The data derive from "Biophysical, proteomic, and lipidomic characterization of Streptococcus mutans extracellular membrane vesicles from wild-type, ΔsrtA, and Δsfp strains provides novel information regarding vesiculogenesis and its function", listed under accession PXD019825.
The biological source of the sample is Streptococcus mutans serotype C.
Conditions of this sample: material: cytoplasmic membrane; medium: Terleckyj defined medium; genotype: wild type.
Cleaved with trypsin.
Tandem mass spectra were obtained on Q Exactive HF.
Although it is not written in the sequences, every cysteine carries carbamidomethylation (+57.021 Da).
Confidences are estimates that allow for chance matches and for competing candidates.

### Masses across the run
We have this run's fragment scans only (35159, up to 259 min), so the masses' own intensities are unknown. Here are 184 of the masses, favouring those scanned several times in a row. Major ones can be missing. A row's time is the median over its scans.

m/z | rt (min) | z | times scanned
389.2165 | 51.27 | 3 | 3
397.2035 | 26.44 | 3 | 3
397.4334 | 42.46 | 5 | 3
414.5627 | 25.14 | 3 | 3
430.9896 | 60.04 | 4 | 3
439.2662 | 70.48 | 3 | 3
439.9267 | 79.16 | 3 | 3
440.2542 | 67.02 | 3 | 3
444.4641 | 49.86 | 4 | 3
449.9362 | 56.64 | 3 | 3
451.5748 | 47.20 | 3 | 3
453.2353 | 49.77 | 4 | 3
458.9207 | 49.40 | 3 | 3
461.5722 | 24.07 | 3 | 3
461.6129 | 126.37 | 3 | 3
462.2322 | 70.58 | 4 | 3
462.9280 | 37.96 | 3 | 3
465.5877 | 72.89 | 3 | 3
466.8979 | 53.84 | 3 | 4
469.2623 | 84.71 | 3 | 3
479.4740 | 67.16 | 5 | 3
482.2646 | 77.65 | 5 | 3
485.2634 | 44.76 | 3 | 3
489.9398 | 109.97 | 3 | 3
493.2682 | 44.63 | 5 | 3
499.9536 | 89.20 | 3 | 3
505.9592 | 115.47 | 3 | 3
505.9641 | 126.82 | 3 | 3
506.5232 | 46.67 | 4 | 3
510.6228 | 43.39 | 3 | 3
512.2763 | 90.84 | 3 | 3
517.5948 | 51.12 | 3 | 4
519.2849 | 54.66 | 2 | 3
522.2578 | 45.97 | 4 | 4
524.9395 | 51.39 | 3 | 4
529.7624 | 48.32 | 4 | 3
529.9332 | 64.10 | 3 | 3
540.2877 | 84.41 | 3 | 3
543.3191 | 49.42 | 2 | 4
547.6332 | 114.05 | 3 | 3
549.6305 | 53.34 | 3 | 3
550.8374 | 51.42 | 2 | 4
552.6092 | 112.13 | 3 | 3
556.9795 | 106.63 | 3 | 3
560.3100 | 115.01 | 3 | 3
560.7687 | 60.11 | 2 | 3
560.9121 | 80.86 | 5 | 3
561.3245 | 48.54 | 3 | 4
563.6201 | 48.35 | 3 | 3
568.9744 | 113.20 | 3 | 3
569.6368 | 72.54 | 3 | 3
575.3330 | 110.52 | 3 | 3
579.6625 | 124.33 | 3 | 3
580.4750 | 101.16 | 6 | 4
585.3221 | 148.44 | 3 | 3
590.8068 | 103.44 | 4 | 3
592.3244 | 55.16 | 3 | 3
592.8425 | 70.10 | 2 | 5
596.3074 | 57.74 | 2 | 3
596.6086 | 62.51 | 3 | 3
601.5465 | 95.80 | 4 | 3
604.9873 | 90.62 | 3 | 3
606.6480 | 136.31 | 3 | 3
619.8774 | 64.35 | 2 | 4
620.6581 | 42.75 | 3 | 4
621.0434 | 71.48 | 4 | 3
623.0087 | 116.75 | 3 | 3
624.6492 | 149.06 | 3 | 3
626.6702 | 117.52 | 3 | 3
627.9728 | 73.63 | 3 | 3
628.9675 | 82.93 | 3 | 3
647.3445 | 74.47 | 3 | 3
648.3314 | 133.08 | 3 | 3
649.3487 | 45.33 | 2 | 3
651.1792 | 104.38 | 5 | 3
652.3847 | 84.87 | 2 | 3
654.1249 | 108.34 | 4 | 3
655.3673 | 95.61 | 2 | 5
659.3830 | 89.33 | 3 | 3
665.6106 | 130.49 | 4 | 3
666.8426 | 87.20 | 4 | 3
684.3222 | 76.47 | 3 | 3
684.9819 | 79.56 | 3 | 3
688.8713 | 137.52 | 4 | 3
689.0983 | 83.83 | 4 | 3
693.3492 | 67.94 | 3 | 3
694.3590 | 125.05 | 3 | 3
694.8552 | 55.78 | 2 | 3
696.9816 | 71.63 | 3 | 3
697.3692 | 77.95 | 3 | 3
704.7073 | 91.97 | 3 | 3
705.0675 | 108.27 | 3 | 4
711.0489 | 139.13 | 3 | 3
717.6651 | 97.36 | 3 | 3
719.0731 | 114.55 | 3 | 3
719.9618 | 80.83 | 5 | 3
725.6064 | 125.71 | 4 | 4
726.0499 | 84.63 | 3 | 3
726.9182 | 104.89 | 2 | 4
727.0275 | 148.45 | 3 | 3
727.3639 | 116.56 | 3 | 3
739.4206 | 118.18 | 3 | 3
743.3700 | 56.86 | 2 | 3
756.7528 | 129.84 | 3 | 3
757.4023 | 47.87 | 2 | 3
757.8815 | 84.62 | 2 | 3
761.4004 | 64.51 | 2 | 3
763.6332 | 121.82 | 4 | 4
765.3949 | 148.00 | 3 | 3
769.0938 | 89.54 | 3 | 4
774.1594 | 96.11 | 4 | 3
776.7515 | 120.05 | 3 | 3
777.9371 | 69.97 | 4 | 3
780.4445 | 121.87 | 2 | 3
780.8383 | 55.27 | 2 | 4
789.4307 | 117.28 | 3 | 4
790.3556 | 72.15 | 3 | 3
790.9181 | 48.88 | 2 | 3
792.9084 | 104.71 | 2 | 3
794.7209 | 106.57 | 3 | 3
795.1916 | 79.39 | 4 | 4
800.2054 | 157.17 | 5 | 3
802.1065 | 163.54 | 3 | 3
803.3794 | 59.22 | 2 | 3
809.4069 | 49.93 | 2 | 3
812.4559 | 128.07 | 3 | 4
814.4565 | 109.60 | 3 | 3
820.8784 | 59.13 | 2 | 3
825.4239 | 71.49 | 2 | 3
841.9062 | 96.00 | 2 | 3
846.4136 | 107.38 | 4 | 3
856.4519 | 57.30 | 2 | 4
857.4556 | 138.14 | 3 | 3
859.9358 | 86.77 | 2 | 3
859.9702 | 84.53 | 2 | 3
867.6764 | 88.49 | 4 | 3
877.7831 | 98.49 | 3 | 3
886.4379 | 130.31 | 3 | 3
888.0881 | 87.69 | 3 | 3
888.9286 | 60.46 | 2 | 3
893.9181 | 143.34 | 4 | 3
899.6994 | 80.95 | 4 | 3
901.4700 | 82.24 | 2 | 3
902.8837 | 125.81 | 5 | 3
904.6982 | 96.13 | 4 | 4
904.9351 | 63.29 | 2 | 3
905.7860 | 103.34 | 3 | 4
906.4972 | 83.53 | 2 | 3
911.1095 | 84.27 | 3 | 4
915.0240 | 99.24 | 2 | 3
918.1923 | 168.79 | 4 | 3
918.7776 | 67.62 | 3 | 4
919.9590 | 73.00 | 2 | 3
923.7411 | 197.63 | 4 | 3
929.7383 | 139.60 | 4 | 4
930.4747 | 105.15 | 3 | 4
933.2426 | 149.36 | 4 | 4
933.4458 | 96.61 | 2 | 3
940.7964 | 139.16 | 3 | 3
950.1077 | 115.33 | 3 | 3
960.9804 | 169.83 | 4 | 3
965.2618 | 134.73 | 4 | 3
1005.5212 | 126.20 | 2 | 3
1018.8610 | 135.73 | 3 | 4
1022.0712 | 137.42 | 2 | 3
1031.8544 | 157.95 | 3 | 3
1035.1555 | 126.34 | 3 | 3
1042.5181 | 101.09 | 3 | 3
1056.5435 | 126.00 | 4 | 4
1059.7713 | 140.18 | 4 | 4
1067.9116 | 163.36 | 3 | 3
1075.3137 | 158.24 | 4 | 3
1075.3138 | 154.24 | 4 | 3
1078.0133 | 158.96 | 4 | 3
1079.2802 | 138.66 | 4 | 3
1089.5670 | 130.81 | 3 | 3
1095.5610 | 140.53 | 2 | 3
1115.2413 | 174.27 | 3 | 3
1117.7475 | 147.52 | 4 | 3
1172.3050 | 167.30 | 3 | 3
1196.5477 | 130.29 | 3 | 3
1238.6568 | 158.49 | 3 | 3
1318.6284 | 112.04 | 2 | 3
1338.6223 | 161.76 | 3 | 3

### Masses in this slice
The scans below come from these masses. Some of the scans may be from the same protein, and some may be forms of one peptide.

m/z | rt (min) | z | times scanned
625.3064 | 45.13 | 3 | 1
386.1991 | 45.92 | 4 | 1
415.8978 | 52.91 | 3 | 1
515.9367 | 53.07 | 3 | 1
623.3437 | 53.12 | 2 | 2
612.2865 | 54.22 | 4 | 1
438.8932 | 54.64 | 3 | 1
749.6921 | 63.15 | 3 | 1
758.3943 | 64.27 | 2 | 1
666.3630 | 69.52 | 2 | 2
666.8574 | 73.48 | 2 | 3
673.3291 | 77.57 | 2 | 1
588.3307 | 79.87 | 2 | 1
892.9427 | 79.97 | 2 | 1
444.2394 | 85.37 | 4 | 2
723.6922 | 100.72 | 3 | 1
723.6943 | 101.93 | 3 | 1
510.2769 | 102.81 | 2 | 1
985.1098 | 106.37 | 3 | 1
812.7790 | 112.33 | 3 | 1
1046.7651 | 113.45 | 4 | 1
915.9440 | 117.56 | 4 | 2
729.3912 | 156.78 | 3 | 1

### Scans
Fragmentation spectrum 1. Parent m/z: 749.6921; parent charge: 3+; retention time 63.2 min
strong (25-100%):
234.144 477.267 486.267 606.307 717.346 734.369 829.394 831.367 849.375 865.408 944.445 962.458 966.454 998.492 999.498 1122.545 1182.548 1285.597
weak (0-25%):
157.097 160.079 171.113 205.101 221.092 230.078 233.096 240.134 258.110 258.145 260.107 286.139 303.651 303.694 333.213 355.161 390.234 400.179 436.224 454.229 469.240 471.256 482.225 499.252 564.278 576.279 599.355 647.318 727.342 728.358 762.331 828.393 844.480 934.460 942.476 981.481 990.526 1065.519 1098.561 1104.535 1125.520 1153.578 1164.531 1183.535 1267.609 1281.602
Fragment annotation: 234.144 [y2]; 333.213 [y3]; 390.234 [y4]; 477.267 [y5]; 606.307 [y6]; 734.369 [y7]; 865.408 [y8]; 966.454 [y9]; 1065.519 [y10]; 1122.545 [y11]; 1285.597 [y12]; 576.279 [b6]; 647.318 [b7]; 849.375 [b9]; 962.458 [b10]; 1125.520 [b11]; 1182.548 [b12]; 1281.602 [b13]; 717.346 [y7-NH3]; 1104.535 [y11-H2O]; 1267.609 [y12-H2O]; 831.367 [b9-H2O]; 944.445 [b10-H2O]; 1164.531 [b12-H2O]; 934.460 [a10]; 157.097 [internal GV]; 205.101 [internal TM-CO]; 221.092 [internal YG]; 233.096 [internal TM]; 240.134 [internal GVT-H2O]; 258.110 [internal QE]; 258.145 [internal GVT]; 260.107 [internal MQ]
Leading candidate: KGTMSAADSIYGVTMQESGVSK
Confidence in the match: 99%
Runners-up: n/a
Protein: Chromosome partition protein Smc (smc, Q7ZAL0)
Probable second peptide in the scan: GLDNVGLTYGAGTMK, 2+, precursor 748.88. Ions: 171.113 [b2]; 286.139 [b3]; 400.179 [b4]; 436.224 [y4]; 499.252 [b5]; 564.278 [y6]; 727.342 [y7]; 828.393 [y8]; 998.492 [y10]

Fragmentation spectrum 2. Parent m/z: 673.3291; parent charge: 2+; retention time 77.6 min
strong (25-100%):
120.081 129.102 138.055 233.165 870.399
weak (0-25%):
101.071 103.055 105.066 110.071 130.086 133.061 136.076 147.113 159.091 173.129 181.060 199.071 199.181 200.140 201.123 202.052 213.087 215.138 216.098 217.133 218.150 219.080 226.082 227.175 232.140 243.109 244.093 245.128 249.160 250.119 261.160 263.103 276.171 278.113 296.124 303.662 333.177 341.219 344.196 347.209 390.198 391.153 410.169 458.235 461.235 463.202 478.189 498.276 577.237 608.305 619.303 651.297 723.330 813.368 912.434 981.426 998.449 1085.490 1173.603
Fragment annotation: 147.113 [y1]; 218.150 [y2]; 333.177 [y3]; 390.198 [y4]; 461.235 [y5]; 608.305 [y6]; 723.330 [y7]; 870.399 [y8]; 998.449 [y9]; 1085.490 [y10]; 261.160 [b2]; 129.102 [y1-H2O]; 130.086 [y1-NH3]; 200.140 [y2-H2O]; 201.123 [y2-NH3]; 981.426 [y9-NH3]; 458.235 [b4-H2O]; 233.165 [a2]; 216.098 [internal SQ]; 244.093 [internal AGD]; 263.103 [internal FD]; 410.169 [internal FDF]; 101.071 [Q immonium]; 120.081 [F immonium]
Leading candidate: FLSQFDFAGDAK
Confidence in the match: 90%
Runners-up: n/a
Protein: Dipeptidase (pepV, Q8DTT4)

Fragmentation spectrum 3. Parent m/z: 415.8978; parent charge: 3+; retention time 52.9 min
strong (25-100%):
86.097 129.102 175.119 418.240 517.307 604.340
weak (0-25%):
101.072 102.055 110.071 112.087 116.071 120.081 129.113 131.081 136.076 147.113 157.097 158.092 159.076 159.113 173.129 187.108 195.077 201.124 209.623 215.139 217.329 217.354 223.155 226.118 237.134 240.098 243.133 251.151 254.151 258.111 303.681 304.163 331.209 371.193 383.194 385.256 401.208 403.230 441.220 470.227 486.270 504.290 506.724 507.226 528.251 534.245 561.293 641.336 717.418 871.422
Fragment annotation: 175.119 [y1]; 331.209 [y3]; 418.240 [y4]; 209.623 [y4++]; 517.307 [y5]; 604.340 [y6]; 717.418 [y7]; 159.076 [b2]; 401.208 [b4]; 158.092 [y1-NH3]; 254.151 [b3-H2O]; 383.194 [b4-H2O]; 131.081 [a2]; 129.102 [internal GV-CO]; 157.097 [internal GV]; 159.113 [internal SV-CO]; 173.129 [internal SL-CO]; 187.108 [internal SV]; 201.124 [internal SL]; 215.139 [internal LE-CO]; 243.133 [internal LE]; 371.193 [internal LEQ]; 86.097 [L/I immonium]; 101.072 [Q immonium]; 102.055 [E immonium]; 112.087 [R-NH3 immonium]; 129.113 [R immonium]
Leading candidate: ASLEQLSVSGVR
Confidence in the match: 99%
Runners-up: n/a
Protein: Dipeptidase (pepV, Q8DTT4)

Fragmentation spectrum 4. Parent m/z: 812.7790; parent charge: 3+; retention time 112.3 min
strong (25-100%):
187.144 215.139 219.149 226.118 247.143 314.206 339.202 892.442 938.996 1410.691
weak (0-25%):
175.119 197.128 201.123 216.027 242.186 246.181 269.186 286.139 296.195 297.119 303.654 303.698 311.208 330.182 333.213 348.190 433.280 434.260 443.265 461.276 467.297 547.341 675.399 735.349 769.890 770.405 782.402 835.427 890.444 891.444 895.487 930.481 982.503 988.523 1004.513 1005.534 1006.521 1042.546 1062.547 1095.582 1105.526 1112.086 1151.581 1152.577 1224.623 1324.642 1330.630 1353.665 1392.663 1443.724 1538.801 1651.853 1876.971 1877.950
Fragment annotation: 246.181 [y2]; 333.213 [y3]; 434.260 [y4]; 547.341 [y5]; 675.399 [y6]; 835.427 [y7]; 982.503 [y8]; 1095.582 [y9]; 1224.623 [y10]; 1353.665 [y11]; 1410.691 [y12]; 1538.801 [y13]; 769.890 [y13++]; 1651.853 [y14]; 1876.971 [y17]; 938.996 [y17++]; 988.523 [y18++]; 215.139 [b2]; 314.206 [b3]; 461.276 [b4]; 1392.663 [y12-H2O]; 930.481 [y17-NH3++]; 197.128 [b2-H2O]; 296.195 [b3-H2O]; 443.265 [b4-H2O]; 187.144 [a2]; 433.280 [a4]; 219.149 [internal VF-CO]; 226.118 [internal PGA]; 242.186 [internal LK]; 247.143 [internal VF]; 339.202 [internal PGAL]; 467.297 [internal PGALK]
Leading candidate: TLVFVPGALKGEEIFCQITSVK
Confidence in the match: 99%
Runners-up: n/a
Protein: Uncharacterized RNA methyltransferase SMU_1779c (SMU_1779c, Q8DSK3)

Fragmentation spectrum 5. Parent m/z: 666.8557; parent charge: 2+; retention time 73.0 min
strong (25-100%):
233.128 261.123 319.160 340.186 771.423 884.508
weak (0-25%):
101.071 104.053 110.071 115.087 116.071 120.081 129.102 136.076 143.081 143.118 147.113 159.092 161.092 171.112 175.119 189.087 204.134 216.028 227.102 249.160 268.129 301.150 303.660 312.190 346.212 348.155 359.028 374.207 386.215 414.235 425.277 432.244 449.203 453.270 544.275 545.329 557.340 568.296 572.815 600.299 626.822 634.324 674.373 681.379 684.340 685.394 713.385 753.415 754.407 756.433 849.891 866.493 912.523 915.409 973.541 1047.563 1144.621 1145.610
Fragment annotation: 147.113 [y1]; 204.134 [y2]; 319.160 [y3]; 432.244 [y4]; 545.329 [y5]; 674.373 [y6]; 771.423 [y7]; 386.215 [y7++]; 884.508 [y8]; 1047.563 [y9]; 1144.621 [y10]; 572.815 [y10++]; 189.087 [b2]; 449.203 [b4]; 129.102 [y1-H2O]; 301.150 [y3-H2O]; 414.235 [y4-H2O]; 753.415 [y7-H2O]; 866.493 [y8-H2O]; 268.129 [b3-H2O]; 544.275 [b5-H2O]; 161.092 [a2]; 227.102 [internal PE]; 233.128 [internal PY-CO]; 261.123 [internal PY]; 340.186 [internal LPE]; 348.155 [internal SPY]; 374.207 [internal PYL]; 453.270 [internal LPEI]; 568.296 [internal PEIIN(+0.98)]; 600.299 [internal PYLPE]; 713.385 [internal PYLPEI]; 136.076 [Y immonium]
Leading candidate: TSPYLPEIIN(+0.98)GK
Confidence in the match: 99%
Runners-up: n/a
Protein: Dipeptidase (pepV, Q8DTT4)

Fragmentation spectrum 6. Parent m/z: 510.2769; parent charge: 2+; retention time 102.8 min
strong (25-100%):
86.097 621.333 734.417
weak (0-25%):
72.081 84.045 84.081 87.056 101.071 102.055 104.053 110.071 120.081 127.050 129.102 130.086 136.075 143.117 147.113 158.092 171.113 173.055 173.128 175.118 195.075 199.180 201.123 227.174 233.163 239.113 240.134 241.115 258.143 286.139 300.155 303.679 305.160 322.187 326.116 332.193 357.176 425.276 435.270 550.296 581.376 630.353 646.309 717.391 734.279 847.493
Fragment annotation: 175.118 [y1]; 322.187 [y2]; 435.270 [y3]; 550.296 [y4]; 621.333 [y5]; 734.417 [y6]; 847.493 [y7]; 173.055 [b2]; 286.139 [b3]; 158.092 [y1-NH3]; 305.160 [y2-NH3]; 717.391 [y6-NH3]; 258.143 [a3]; 199.180 [internal IL-CO]; 227.174 [internal IL]; 300.155 [internal LAD]; 86.097 [L/I immonium]; 120.081 [F immonium]
Leading candidate: GDILADLFR
Confidence in the match: 90%
Runners-up: n/a
Protein: Dipeptidase (pepV, Q8DTT4)

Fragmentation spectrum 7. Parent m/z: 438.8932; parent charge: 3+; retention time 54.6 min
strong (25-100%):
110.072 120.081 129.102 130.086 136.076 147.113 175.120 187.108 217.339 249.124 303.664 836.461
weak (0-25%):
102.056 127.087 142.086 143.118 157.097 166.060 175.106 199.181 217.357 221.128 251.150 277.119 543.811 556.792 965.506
Fragment annotation: 147.113 [y1]; 836.461 [y7]; 965.506 [y8]; 556.792 [y9++]; 129.102 [y1-H2O]; 130.086 [y1-NH3]; 175.106 [a2]; 102.056 [E immonium]; 120.081 [F immonium]
Leading candidate: TTFEAIRDSFK
Confidence in the match: 90%
Runners-up: n/a
Protein: Chromosome partition protein Smc (smc, Q7ZAL0)

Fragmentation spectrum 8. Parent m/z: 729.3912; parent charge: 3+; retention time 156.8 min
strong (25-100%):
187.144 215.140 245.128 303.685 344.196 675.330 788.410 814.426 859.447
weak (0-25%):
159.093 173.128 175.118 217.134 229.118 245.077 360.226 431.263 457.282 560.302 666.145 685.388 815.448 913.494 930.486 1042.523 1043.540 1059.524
Fragment annotation: 360.226 [y3]; 431.263 [y4]; 560.302 [y5]; 675.330 [y6]; 788.410 [y7]; 859.447 [y8]; 930.486 [y9]; 1059.524 [y10]; 215.140 [b2]; 187.144 [a2]; 217.134 [internal PF-CO]; 229.118 [internal LD]; 245.077 [internal DE]; 245.128 [internal PF]; 344.196 [internal PFV]; 457.282 [internal IPFV]; 685.388 [internal PFVILD]
Leading candidate: TIPFVILDEVEAALDEANVK
Confidence in the match: 90%
Runners-up: n/a
Protein: Chromosome partition protein Smc (smc, Q7ZAL0)

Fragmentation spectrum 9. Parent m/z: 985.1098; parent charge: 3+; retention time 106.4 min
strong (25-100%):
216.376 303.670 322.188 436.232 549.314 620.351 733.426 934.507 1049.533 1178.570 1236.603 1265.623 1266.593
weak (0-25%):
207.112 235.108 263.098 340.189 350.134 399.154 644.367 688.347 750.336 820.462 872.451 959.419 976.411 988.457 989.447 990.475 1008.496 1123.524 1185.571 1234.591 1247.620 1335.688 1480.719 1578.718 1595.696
Fragment annotation: 322.188 [y2]; 436.232 [y3]; 549.314 [y4]; 620.351 [y5]; 733.426 [y6]; 820.462 [y7]; 934.507 [y8]; 1049.533 [y9]; 1178.570 [y10]; 1265.623 [y11]; 1480.719 [y13]; 976.411 [b10]; 1247.620 [y11-H2O]; 688.347 [y12-H2O++]; 1578.718 [y14-NH3]; 207.112 [internal FS-CO]; 235.108 [internal FS]; 350.134 [internal SFD]
Leading candidate: M(+15.99)GSVSMNPGVFSFDSQSEDNSIALNFR as its M+1 isotope
Confidence in the match: 40%
Runners-up: MGSVSM(+15.99)NPGVFSFDSQSEDNSIALNFR as its M+1 isotope - 35%; MGSVSMNP(+15.99)GVFSFDSQSEDNSIALNFR as its M+1 isotope - 10%
The site of the modification is ambiguous.
Protein: Dipeptidase (pepV, Q8DTT4)

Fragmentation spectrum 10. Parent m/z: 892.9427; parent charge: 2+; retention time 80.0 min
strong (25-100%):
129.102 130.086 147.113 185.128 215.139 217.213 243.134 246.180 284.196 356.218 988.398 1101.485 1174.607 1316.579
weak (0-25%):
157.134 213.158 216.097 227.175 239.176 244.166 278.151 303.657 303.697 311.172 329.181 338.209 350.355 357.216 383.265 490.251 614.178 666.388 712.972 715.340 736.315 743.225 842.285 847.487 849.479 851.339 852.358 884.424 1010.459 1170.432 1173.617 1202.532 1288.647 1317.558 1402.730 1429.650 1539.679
Fragment annotation: 147.113 [y1]; 246.180 [y2]; 490.251 [y4]; 736.315 [y6]; 851.339 [y7]; 988.398 [y8]; 1101.485 [y9]; 1202.532 [y10]; 1316.579 [y11]; 1429.650 [y12]; 715.340 [y12++]; 243.134 [b2]; 356.218 [b3]; 1539.679 [b13]; 129.102 [y1-H2O]; 130.086 [y1-NH3]; 357.216 [y3-H2O]; 338.209 [b3-H2O]; 666.388 [b6-H2O]; 215.139 [a2]; 884.424 [p-NH3++]; 216.097 [internal NT]; 227.175 [internal LL]; 311.172 [internal LNT-H2O]; 329.181 [internal LNT]
Leading candidate: ELLLNTIHDMDDEVK
Confidence in the match: 99%
Runners-up: n/a
Protein: Chromosome partition protein Smc (smc, Q7ZAL0)

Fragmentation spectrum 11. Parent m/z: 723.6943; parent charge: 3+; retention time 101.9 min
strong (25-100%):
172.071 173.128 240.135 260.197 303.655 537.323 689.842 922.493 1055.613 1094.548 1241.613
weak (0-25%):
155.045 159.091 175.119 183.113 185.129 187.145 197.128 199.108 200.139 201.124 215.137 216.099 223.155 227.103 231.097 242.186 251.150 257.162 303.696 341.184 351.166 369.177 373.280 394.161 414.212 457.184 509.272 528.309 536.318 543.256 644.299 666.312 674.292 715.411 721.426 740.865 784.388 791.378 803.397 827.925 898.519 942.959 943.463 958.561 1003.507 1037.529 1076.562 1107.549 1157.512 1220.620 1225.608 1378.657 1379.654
Fragment annotation: 260.197 [y2]; 373.280 [y3]; 187.145 [y3++]; 721.426 [y7]; 922.493 [y9]; 1037.529 [y10]; 1094.548 [y11]; 1241.613 [y12]; 1378.657 [y13]; 689.842 [y13++]; 827.925 [y15++]; 942.959 [y17++]; 172.071 [b2]; 791.378 [b7]; 242.186 [y2-H2O]; 155.045 [b2-NH3]; 369.177 [b4-NH3]; 257.162 [a3]; 197.128 [internal IT-H2O]; 215.137 [internal IT]; 223.155 [internal LH-CO]; 231.097 [internal TE]; 251.150 [internal LH]; 394.161 [internal TEY]; 414.212 [internal YLH]; 457.184 [internal HFGN(+0.98)]; 543.256 [internal EYLH]; 943.463 [y17++ 13C]; 1379.654 [y13 13C]
Leading candidate: GNITEYLHFGN(+0.98)SNGGSFILK
Confidence in the match: 85%
Runners-up: GNITEYLHFGNSN(+0.98)GGSFILK - 10%
The site of the modification is ambiguous.
Protein: Dipeptidase (pepV, Q8DTT4)

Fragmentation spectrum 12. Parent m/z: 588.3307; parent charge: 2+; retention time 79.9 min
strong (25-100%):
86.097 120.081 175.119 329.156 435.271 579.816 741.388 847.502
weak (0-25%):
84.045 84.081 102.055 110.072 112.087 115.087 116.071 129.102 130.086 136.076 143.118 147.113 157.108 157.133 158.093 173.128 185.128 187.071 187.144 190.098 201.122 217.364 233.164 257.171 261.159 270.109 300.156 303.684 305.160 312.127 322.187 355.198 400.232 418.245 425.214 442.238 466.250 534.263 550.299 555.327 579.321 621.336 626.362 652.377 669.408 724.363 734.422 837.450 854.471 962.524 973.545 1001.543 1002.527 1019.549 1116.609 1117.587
Against scan 6, the neutral mass is about 156.11 Da heavier. Recurring here: that scan's y1, y2, y3, y4, y5, y6 and y7. Shifted by that mass: that scan's b2 to 329.156 (b3 here), b3 to 442.238 (b4 here).
Fragment annotation: 175.119 [y1]; 322.187 [y2]; 435.271 [y3]; 550.299 [y4]; 621.336 [y5]; 734.422 [y6]; 847.502 [y7]; 962.524 [y8]; 1019.549 [y9]; 329.156 [b3]; 442.238 [b4]; 555.327 [b5]; 626.362 [b6]; 741.388 [b7]; 854.471 [b8]; 1001.543 [b9]; 157.108 [y1-H2O]; 158.093 [y1-NH3]; 305.160 [y2-NH3]; 418.245 [y3-NH3]; 1002.527 [y9-NH3]; 312.127 [b3-NH3]; 425.214 [b4-NH3]; 724.363 [b7-NH3]; 837.450 [b8-NH3]; 973.545 [a9]; 579.321 [p-H2O++]; 579.816 [p-NH3++]; 157.133 [internal LA-CO]; 185.128 [internal LA]; 187.071 [internal AD]; 233.164 [internal LF-CO]; 261.159 [internal LF]; 300.156 [internal LAD]; 86.097 [L/I immonium]; 112.087 [R-NH3 immonium]; 120.081 [F immonium]
Leading candidate: RGDILADLFR
Confidence in the match: 99%
Runners-up: n/a
Protein: Dipeptidase (pepV, Q8DTT4)

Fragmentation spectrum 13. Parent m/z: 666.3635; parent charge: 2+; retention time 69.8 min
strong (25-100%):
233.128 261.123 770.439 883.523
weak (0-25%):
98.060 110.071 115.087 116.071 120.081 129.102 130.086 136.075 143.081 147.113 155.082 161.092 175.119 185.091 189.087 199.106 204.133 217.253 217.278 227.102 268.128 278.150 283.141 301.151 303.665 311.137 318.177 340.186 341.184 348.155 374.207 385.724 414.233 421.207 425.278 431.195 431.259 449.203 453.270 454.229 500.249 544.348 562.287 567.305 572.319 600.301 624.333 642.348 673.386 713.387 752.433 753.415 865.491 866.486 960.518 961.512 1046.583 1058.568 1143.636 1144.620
Against scan 5, the neutral mass is about 0.98 Da lighter. Shared peaks include that scan's b2, b4, y1 and y2. Moved by the same mass: scan 5's y3 to 318.177, y4 to 431.259, y5 to 544.348, y6 to 673.386, y7 to 770.439.
Fragment annotation: 147.113 [y1]; 204.133 [y2]; 318.177 [y3]; 431.259 [y4]; 544.348 [y5]; 673.386 [y6]; 770.439 [y7]; 385.724 [y7++]; 883.523 [y8]; 1046.583 [y9]; 1143.636 [y10]; 572.319 [y10++]; 189.087 [b2]; 449.203 [b4]; 562.287 [b5]; 129.102 [y1-H2O]; 130.086 [y1-NH3]; 301.151 [y3-NH3]; 414.233 [y4-NH3]; 752.433 [y7-H2O]; 753.415 [y7-NH3]; 268.128 [b3-H2O]; 431.195 [b4-H2O]; 161.092 [a2]; 421.207 [a4]; 185.091 [internal SP]; 199.106 [internal PE-CO]; 227.102 [internal PE]; 233.128 [internal PY-CO]; 261.123 [internal PY]; 340.186 [internal LPE]; 348.155 [internal SPY]; 374.207 [internal PYL]; 453.270 [internal LPEI]; 600.301 [internal PYLPE]; 624.333 [internal PEIING]; 713.387 [internal PYLPEI]; 136.075 [Y immonium]
Leading candidate: TSPYLPEIINGK
Confidence in the match: 99%
Runners-up: n/a
Protein: Dipeptidase (pepV, Q8DTT4)

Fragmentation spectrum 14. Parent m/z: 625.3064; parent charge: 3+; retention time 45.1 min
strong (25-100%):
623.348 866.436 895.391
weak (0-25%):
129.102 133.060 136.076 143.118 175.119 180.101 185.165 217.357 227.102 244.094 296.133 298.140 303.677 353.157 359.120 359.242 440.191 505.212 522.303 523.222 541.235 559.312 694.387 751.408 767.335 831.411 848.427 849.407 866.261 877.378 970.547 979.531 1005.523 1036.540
Fragment annotation: 175.119 [y1]; 359.242 [y3]; 522.303 [y4]; 623.348 [y5]; 694.387 [y6]; 751.408 [y7]; 866.436 [y8]; 979.531 [y9]; 1036.540 [y10]; 296.133 [b3]; 353.157 [b4]; 440.191 [b5]; 541.235 [b6]; 767.335 [b8]; 895.391 [b10]; 848.427 [y8-H2O]; 849.407 [y8-NH3]; 523.222 [b6-H2O]; 877.378 [b10-H2O]; 227.102 [internal PE]; 244.094 [internal N(+0.98)GA]; 298.140 [internal PEA]; 136.076 [Y immonium]
Leading candidate: SAHGSTPEAGIN(+0.98)GATYLAR
Confidence in the match: 99%
Runners-up: n/a
Protein: Dipeptidase (pepV, Q8DTT4)

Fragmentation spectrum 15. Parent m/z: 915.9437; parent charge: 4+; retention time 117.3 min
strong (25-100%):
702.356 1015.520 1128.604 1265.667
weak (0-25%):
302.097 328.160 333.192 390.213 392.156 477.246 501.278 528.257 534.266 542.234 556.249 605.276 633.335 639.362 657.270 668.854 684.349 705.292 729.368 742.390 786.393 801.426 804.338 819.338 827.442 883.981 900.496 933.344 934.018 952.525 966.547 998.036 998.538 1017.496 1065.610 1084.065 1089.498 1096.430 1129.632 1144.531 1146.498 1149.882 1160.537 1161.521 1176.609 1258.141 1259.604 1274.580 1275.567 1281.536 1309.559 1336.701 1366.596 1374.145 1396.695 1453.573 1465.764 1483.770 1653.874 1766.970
Fragment annotation: 333.192 [y2]; 390.213 [y3]; 477.246 [y4]; 534.266 [y5]; 702.356 [y7]; 801.426 [y8]; 900.496 [y9]; 1015.520 [y10]; 1128.604 [y11]; 1265.667 [y12]; 633.335 [y12++]; 1336.701 [y13]; 668.854 [y13++]; 1483.770 [y14]; 742.390 [y14++]; 1653.874 [y16]; 827.442 [y16++]; 1766.970 [y17]; 883.981 [y17++]; 998.036 [y19++]; 1084.065 [y21++]; 1176.609 [y23++]; 1258.141 [y24++]; 1149.882 [y32+++]; 328.160 [b3]; 605.276 [b5]; 1146.498 [b10]; 1309.559 [b11]; 1366.596 [b12]; 1089.498 [b20++]; 684.349 [y7-H2O]; 1465.764 [y14-H2O]; 302.097 [internal GDE]; 392.156 [internal NNY]; 556.249 [internal PAGSGW]; 998.538 [y19++ 13C]
Leading candidate: NVNNYAGHFEYGQGDEVLGIFAHLDVVPAGSGWK
Confidence in the match: 99%
Runners-up: n/a
Protein: Dipeptidase (pepV, Q8DTT4)
Probable second peptide in the scan: NMITGAAQMDGAILVVASTDGPMPQTR, 3+, precursor 915.78. Ions: 501.278 [y4]; 729.368 [y6]; 786.393 [y7]; 1160.537 [y11]; 1259.604 [y12]; 1274.580 [b13]

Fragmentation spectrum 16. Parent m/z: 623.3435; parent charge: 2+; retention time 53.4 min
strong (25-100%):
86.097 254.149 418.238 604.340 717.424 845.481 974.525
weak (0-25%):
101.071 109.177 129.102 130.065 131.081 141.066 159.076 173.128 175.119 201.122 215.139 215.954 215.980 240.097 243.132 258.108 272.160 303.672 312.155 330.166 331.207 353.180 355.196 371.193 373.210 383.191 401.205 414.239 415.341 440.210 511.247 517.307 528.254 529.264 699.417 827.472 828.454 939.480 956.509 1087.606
The same neutral mass as scan 3, in a different charge state and at about the same time. Shared peaks include that scan's b2, b4, y1, y3, y4, y5, y6 and y7.
Fragment annotation: 175.119 [y1]; 331.207 [y3]; 418.238 [y4]; 517.307 [y5]; 604.340 [y6]; 717.424 [y7]; 845.481 [y8]; 974.525 [y9]; 1087.606 [y10]; 159.076 [b2]; 272.160 [b3]; 401.205 [b4]; 529.264 [b5]; 699.417 [y7-H2O]; 827.472 [y8-H2O]; 414.239 [y8-H2O++]; 956.509 [y9-H2O]; 141.066 [b2-H2O]; 254.149 [b3-H2O]; 383.191 [b4-H2O]; 511.247 [b5-H2O]; 131.081 [a2]; 373.210 [a4]; 173.128 [internal SL-CO]; 201.122 [internal SL]; 215.139 [internal LE-CO]; 240.097 [internal EQ-H2O]; 243.132 [internal LE]; 258.108 [internal EQ]; 312.155 [internal SLE-H2O]; 330.166 [internal SLE]; 353.180 [internal LEQ-H2O]; 371.193 [internal LEQ]; 86.097 [L/I immonium]; 101.071 [Q immonium]
Leading candidate: ASLEQLSVSGVR
Confidence in the match: 99%
Runners-up: n/a
Protein: Dipeptidase (pepV, Q8DTT4)

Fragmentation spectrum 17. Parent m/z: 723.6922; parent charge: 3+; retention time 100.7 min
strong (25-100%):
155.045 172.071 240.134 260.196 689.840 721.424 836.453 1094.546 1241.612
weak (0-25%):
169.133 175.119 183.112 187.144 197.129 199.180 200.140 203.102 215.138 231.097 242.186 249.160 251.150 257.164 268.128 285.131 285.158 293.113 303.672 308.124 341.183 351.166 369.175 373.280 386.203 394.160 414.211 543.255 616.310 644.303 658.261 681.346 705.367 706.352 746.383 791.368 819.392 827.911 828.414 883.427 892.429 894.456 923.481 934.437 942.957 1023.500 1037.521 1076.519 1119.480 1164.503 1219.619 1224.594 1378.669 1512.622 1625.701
Same precursor as scan 11. A modification may sit on another residue here, which would move the fragments between the two sites. Shared peaks include that scan's y7, y10, y11, y12, y13, y13++, y15++ and y17++.
Fragment annotation: 260.196 [y2]; 373.280 [y3]; 187.144 [y3++]; 721.424 [y7]; 836.453 [y8]; 923.481 [y9]; 1037.521 [y10]; 1094.546 [y11]; 1241.612 [y12]; 1378.669 [y13]; 689.840 [y13++]; 746.383 [y14++]; 827.911 [y15++]; 892.429 [y16++]; 942.957 [y17++]; 172.071 [b2]; 285.158 [b3]; 386.203 [b4]; 242.186 [y2-H2O]; 1224.594 [y12-NH3]; 819.392 [y15-NH3++]; 883.427 [y16-H2O++]; 934.437 [y17-NH3++]; 155.045 [b2-NH3]; 268.128 [b3-NH3]; 369.175 [b4-NH3]; 197.129 [internal IT-H2O]; 203.102 [internal TE-CO]; 215.138 [internal IT]; 231.097 [internal TE]; 251.150 [internal LH]; 293.113 [internal EY]; 394.160 [internal TEY]; 414.211 [internal YLH]; 543.255 [internal EYLH]; 828.414 [y15++ 13C]
Leading candidate: GNITEYLHFGNSN(+0.98)GGSFILK
Confidence in the match: 99%
Runners-up: n/a
Protein: Dipeptidase (pepV, Q8DTT4)

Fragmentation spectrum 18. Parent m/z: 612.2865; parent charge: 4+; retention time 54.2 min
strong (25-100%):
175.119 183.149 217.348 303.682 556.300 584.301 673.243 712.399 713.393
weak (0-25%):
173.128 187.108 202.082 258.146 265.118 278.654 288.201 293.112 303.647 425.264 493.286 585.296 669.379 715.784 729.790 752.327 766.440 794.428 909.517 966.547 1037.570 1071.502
Fragment annotation: 175.119 [y1]; 288.201 [y2]; 425.264 [y3]; 556.300 [y4]; 278.654 [y4++]; 669.379 [y5]; 1071.502 [y9]; 584.301 [b5]; 794.428 [b7]; 766.440 [a7]
Leading candidate: VRPACPIYEECGGCQIMHLR
Confidence in the match: 90%
Runners-up: n/a
Protein: Uncharacterized RNA methyltransferase SMU_1779c (SMU_1779c, Q8DSK3)

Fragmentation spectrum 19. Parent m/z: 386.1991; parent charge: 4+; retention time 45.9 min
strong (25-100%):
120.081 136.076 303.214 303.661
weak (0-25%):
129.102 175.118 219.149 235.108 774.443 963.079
Fragment annotation: 175.118 [y1]; 303.214 [y2]; 774.443 [y6]; 120.081 [F immonium]
Leading candidate: MFVDFQKEVDKR
Confidence in the match: 90%
Runners-up: n/a
Protein: Dipeptidase (pepV, Q8DTT4)

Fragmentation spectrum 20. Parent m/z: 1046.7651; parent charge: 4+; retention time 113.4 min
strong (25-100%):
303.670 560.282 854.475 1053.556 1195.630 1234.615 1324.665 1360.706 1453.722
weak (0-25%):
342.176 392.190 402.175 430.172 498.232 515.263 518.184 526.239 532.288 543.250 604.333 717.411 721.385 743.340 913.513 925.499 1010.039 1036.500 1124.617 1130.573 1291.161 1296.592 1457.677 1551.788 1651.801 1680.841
Fragment annotation: 604.333 [y5]; 717.411 [y6]; 854.475 [y7]; 925.499 [y8]; 1053.556 [y9]; 1124.617 [y10]; 1195.630 [y11]; 1324.665 [y12]; 1551.788 [y14]; 1680.841 [y15]; 1010.039 [y19++]; 560.282 [b5]; 430.172 [b4-NH3]; 543.250 [b5-NH3]; 743.340 [b7-NH3]; 532.288 [a5]; 342.176 [internal NNL]
Leading candidate: FANNLAEDYQLSLDDAKQEAGPIENLEAAQAHLSQLEK
Confidence in the match: 90%
Runners-up: n/a
Protein: Chromosome partition protein Smc (smc, Q7ZAL0)

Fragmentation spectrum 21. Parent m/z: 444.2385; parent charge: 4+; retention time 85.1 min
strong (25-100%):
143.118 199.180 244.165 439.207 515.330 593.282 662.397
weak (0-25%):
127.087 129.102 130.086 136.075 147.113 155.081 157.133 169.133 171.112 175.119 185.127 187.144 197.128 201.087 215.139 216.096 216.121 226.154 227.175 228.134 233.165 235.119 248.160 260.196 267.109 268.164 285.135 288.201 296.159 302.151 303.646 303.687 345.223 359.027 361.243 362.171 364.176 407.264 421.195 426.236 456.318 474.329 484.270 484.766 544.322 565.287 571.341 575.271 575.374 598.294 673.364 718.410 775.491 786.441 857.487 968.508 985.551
Fragment annotation: 147.113 [y1]; 260.196 [y2]; 407.264 [y3]; 544.322 [y4]; 673.364 [y5]; 786.441 [y6]; 857.487 [y7]; 985.551 [y8]; 235.119 [b2]; 439.207 [b4]; 593.282 [b6]; 129.102 [y1-H2O]; 130.086 [y1-NH3]; 968.508 [y8-NH3]; 484.270 [y8-H2O++]; 484.766 [y8-NH3++]; 364.176 [b3-H2O]; 421.195 [b4-H2O]; 575.271 [b6-H2O]; 565.287 [a6]; 302.151 [internal PFG]
Leading candidate: HPFGPGPVQALEHFLK
Confidence in the match: 90%
Runners-up: n/a
Protein: Dipeptidase (pepV, Q8DTT4)

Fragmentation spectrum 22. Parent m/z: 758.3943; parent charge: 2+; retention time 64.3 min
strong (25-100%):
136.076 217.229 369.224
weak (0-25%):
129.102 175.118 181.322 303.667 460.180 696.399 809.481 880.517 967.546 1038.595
Fragment annotation: 175.118 [y1]; 369.224 [y3]; 696.399 [y6]; 809.481 [y7]; 880.517 [y8]; 967.546 [y9]; 1038.595 [y10]; 460.180 [b4-H2O]; 136.076 [Y immonium]
Leading candidate: EGYQASALIVDPPR
Confidence in the match: 99%
Runners-up: n/a
Protein: a variant or close relative of Uncharacterized RNA methyltransferase SMU_1779c (SMU_1779c, Q8DSK3)

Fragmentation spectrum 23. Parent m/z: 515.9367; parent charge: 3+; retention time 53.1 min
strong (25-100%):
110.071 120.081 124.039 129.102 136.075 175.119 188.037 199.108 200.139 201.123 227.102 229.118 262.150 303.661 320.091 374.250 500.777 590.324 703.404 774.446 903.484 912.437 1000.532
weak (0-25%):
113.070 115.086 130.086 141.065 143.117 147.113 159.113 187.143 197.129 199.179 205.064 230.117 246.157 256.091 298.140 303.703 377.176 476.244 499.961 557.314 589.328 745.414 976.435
Fragment annotation: 175.119 [y1]; 374.250 [y3]; 590.324 [y5]; 703.404 [y6]; 774.446 [y7]; 903.484 [y8]; 1000.532 [y9]; 500.777 [y9++]; 557.314 [y10++]; 205.064 [b2]; 320.091 [b3]; 141.065 [b2-CH4SO]; 256.091 [b3-CH4SO]; 298.140 [internal PEA]
Leading candidate: GM(+15.99)DIIPEAITDAKR
Confidence in the match: 99%
Runners-up: n/a
Protein: Uncharacterized RNA methyltransferase SMU_1779c (SMU_1779c, Q8DSK3)

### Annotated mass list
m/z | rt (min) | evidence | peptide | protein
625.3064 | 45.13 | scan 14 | SAHGSTPEAGIN(+0.98)GATYLAR | pepV
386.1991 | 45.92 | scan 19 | MFVDFQKEVDKR | pepV
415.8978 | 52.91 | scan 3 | ASLEQLSVSGVR | pepV
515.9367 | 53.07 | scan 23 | GM(+15.99)DIIPEAITDAKR | SMU_1779c
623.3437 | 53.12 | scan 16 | ASLEQLSVSGVR | pepV
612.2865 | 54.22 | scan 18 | VRPACPIYEECGGCQIMHLR | SMU_1779c
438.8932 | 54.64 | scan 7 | TTFEAIRDSFK | smc
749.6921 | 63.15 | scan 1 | KGTMSAADSIYGVTMQESGVSK | smc
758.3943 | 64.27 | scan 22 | EGYQASALIVDPPR | a variant or close relative of SMU_1779c
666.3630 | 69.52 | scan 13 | TSPYLPEIINGK | pepV
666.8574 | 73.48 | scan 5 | TSPYLPEIIN(+0.98)GK | pepV
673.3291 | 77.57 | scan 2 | FLSQFDFAGDAK | pepV
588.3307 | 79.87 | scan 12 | RGDILADLFR | pepV
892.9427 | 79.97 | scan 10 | ELLLNTIHDMDDEVK | smc
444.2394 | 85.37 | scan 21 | HPFGPGPVQALEHFLK | pepV
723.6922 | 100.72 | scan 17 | GNITEYLHFGNSN(+0.98)GGSFILK | pepV
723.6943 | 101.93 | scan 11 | GNITEYLHFGN(+0.98)SNGGSFILK (site uncertain) | pepV
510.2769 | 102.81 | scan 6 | GDILADLFR | pepV
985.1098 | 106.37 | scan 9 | M(+15.99)GSVSMNPGVFSFDSQSEDNSIALNFR as its M+1 isotope (site uncertain) | pepV
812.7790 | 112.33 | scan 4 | TLVFVPGALKGEEIFCQITSVK | SMU_1779c
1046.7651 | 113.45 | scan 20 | FANNLAEDYQLSLDDAKQEAGPIENLEAAQAHLSQLEK | smc
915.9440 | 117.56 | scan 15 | NVNNYAGHFEYGQGDEVLGIFAHLDVVPAGSGWK | pepV
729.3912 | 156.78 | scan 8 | TIPFVILDEVEAALDEANVK | smc

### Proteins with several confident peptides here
- Scans 1, 7, 8, 10 and 20: 5 peptides of Chromosome partition protein Smc (smc, Q7ZAL0). These scans cover residues 935-972, 1010-1024, 1029-1039, 1103-1122 and 1144-1165 of its 1178 residues.
- Scans 2, 3, 5, 6, 9, 11, 12, 13, 14, 15, 16, 17, 19 and 21: 11 peptides of Dipeptidase (pepV, Q8DTT4). These scans cover residues 1-22, 39-54, 65-110, 189-208, 268-298, 326-352 and 364-375 of its 470 residues.
- Scans 4, 18, 22 and 23: 4 peptides of Uncharacterized RNA methyltransferase SMU_1779c (SMU_1779c, Q8DSK3) or of its close relatives.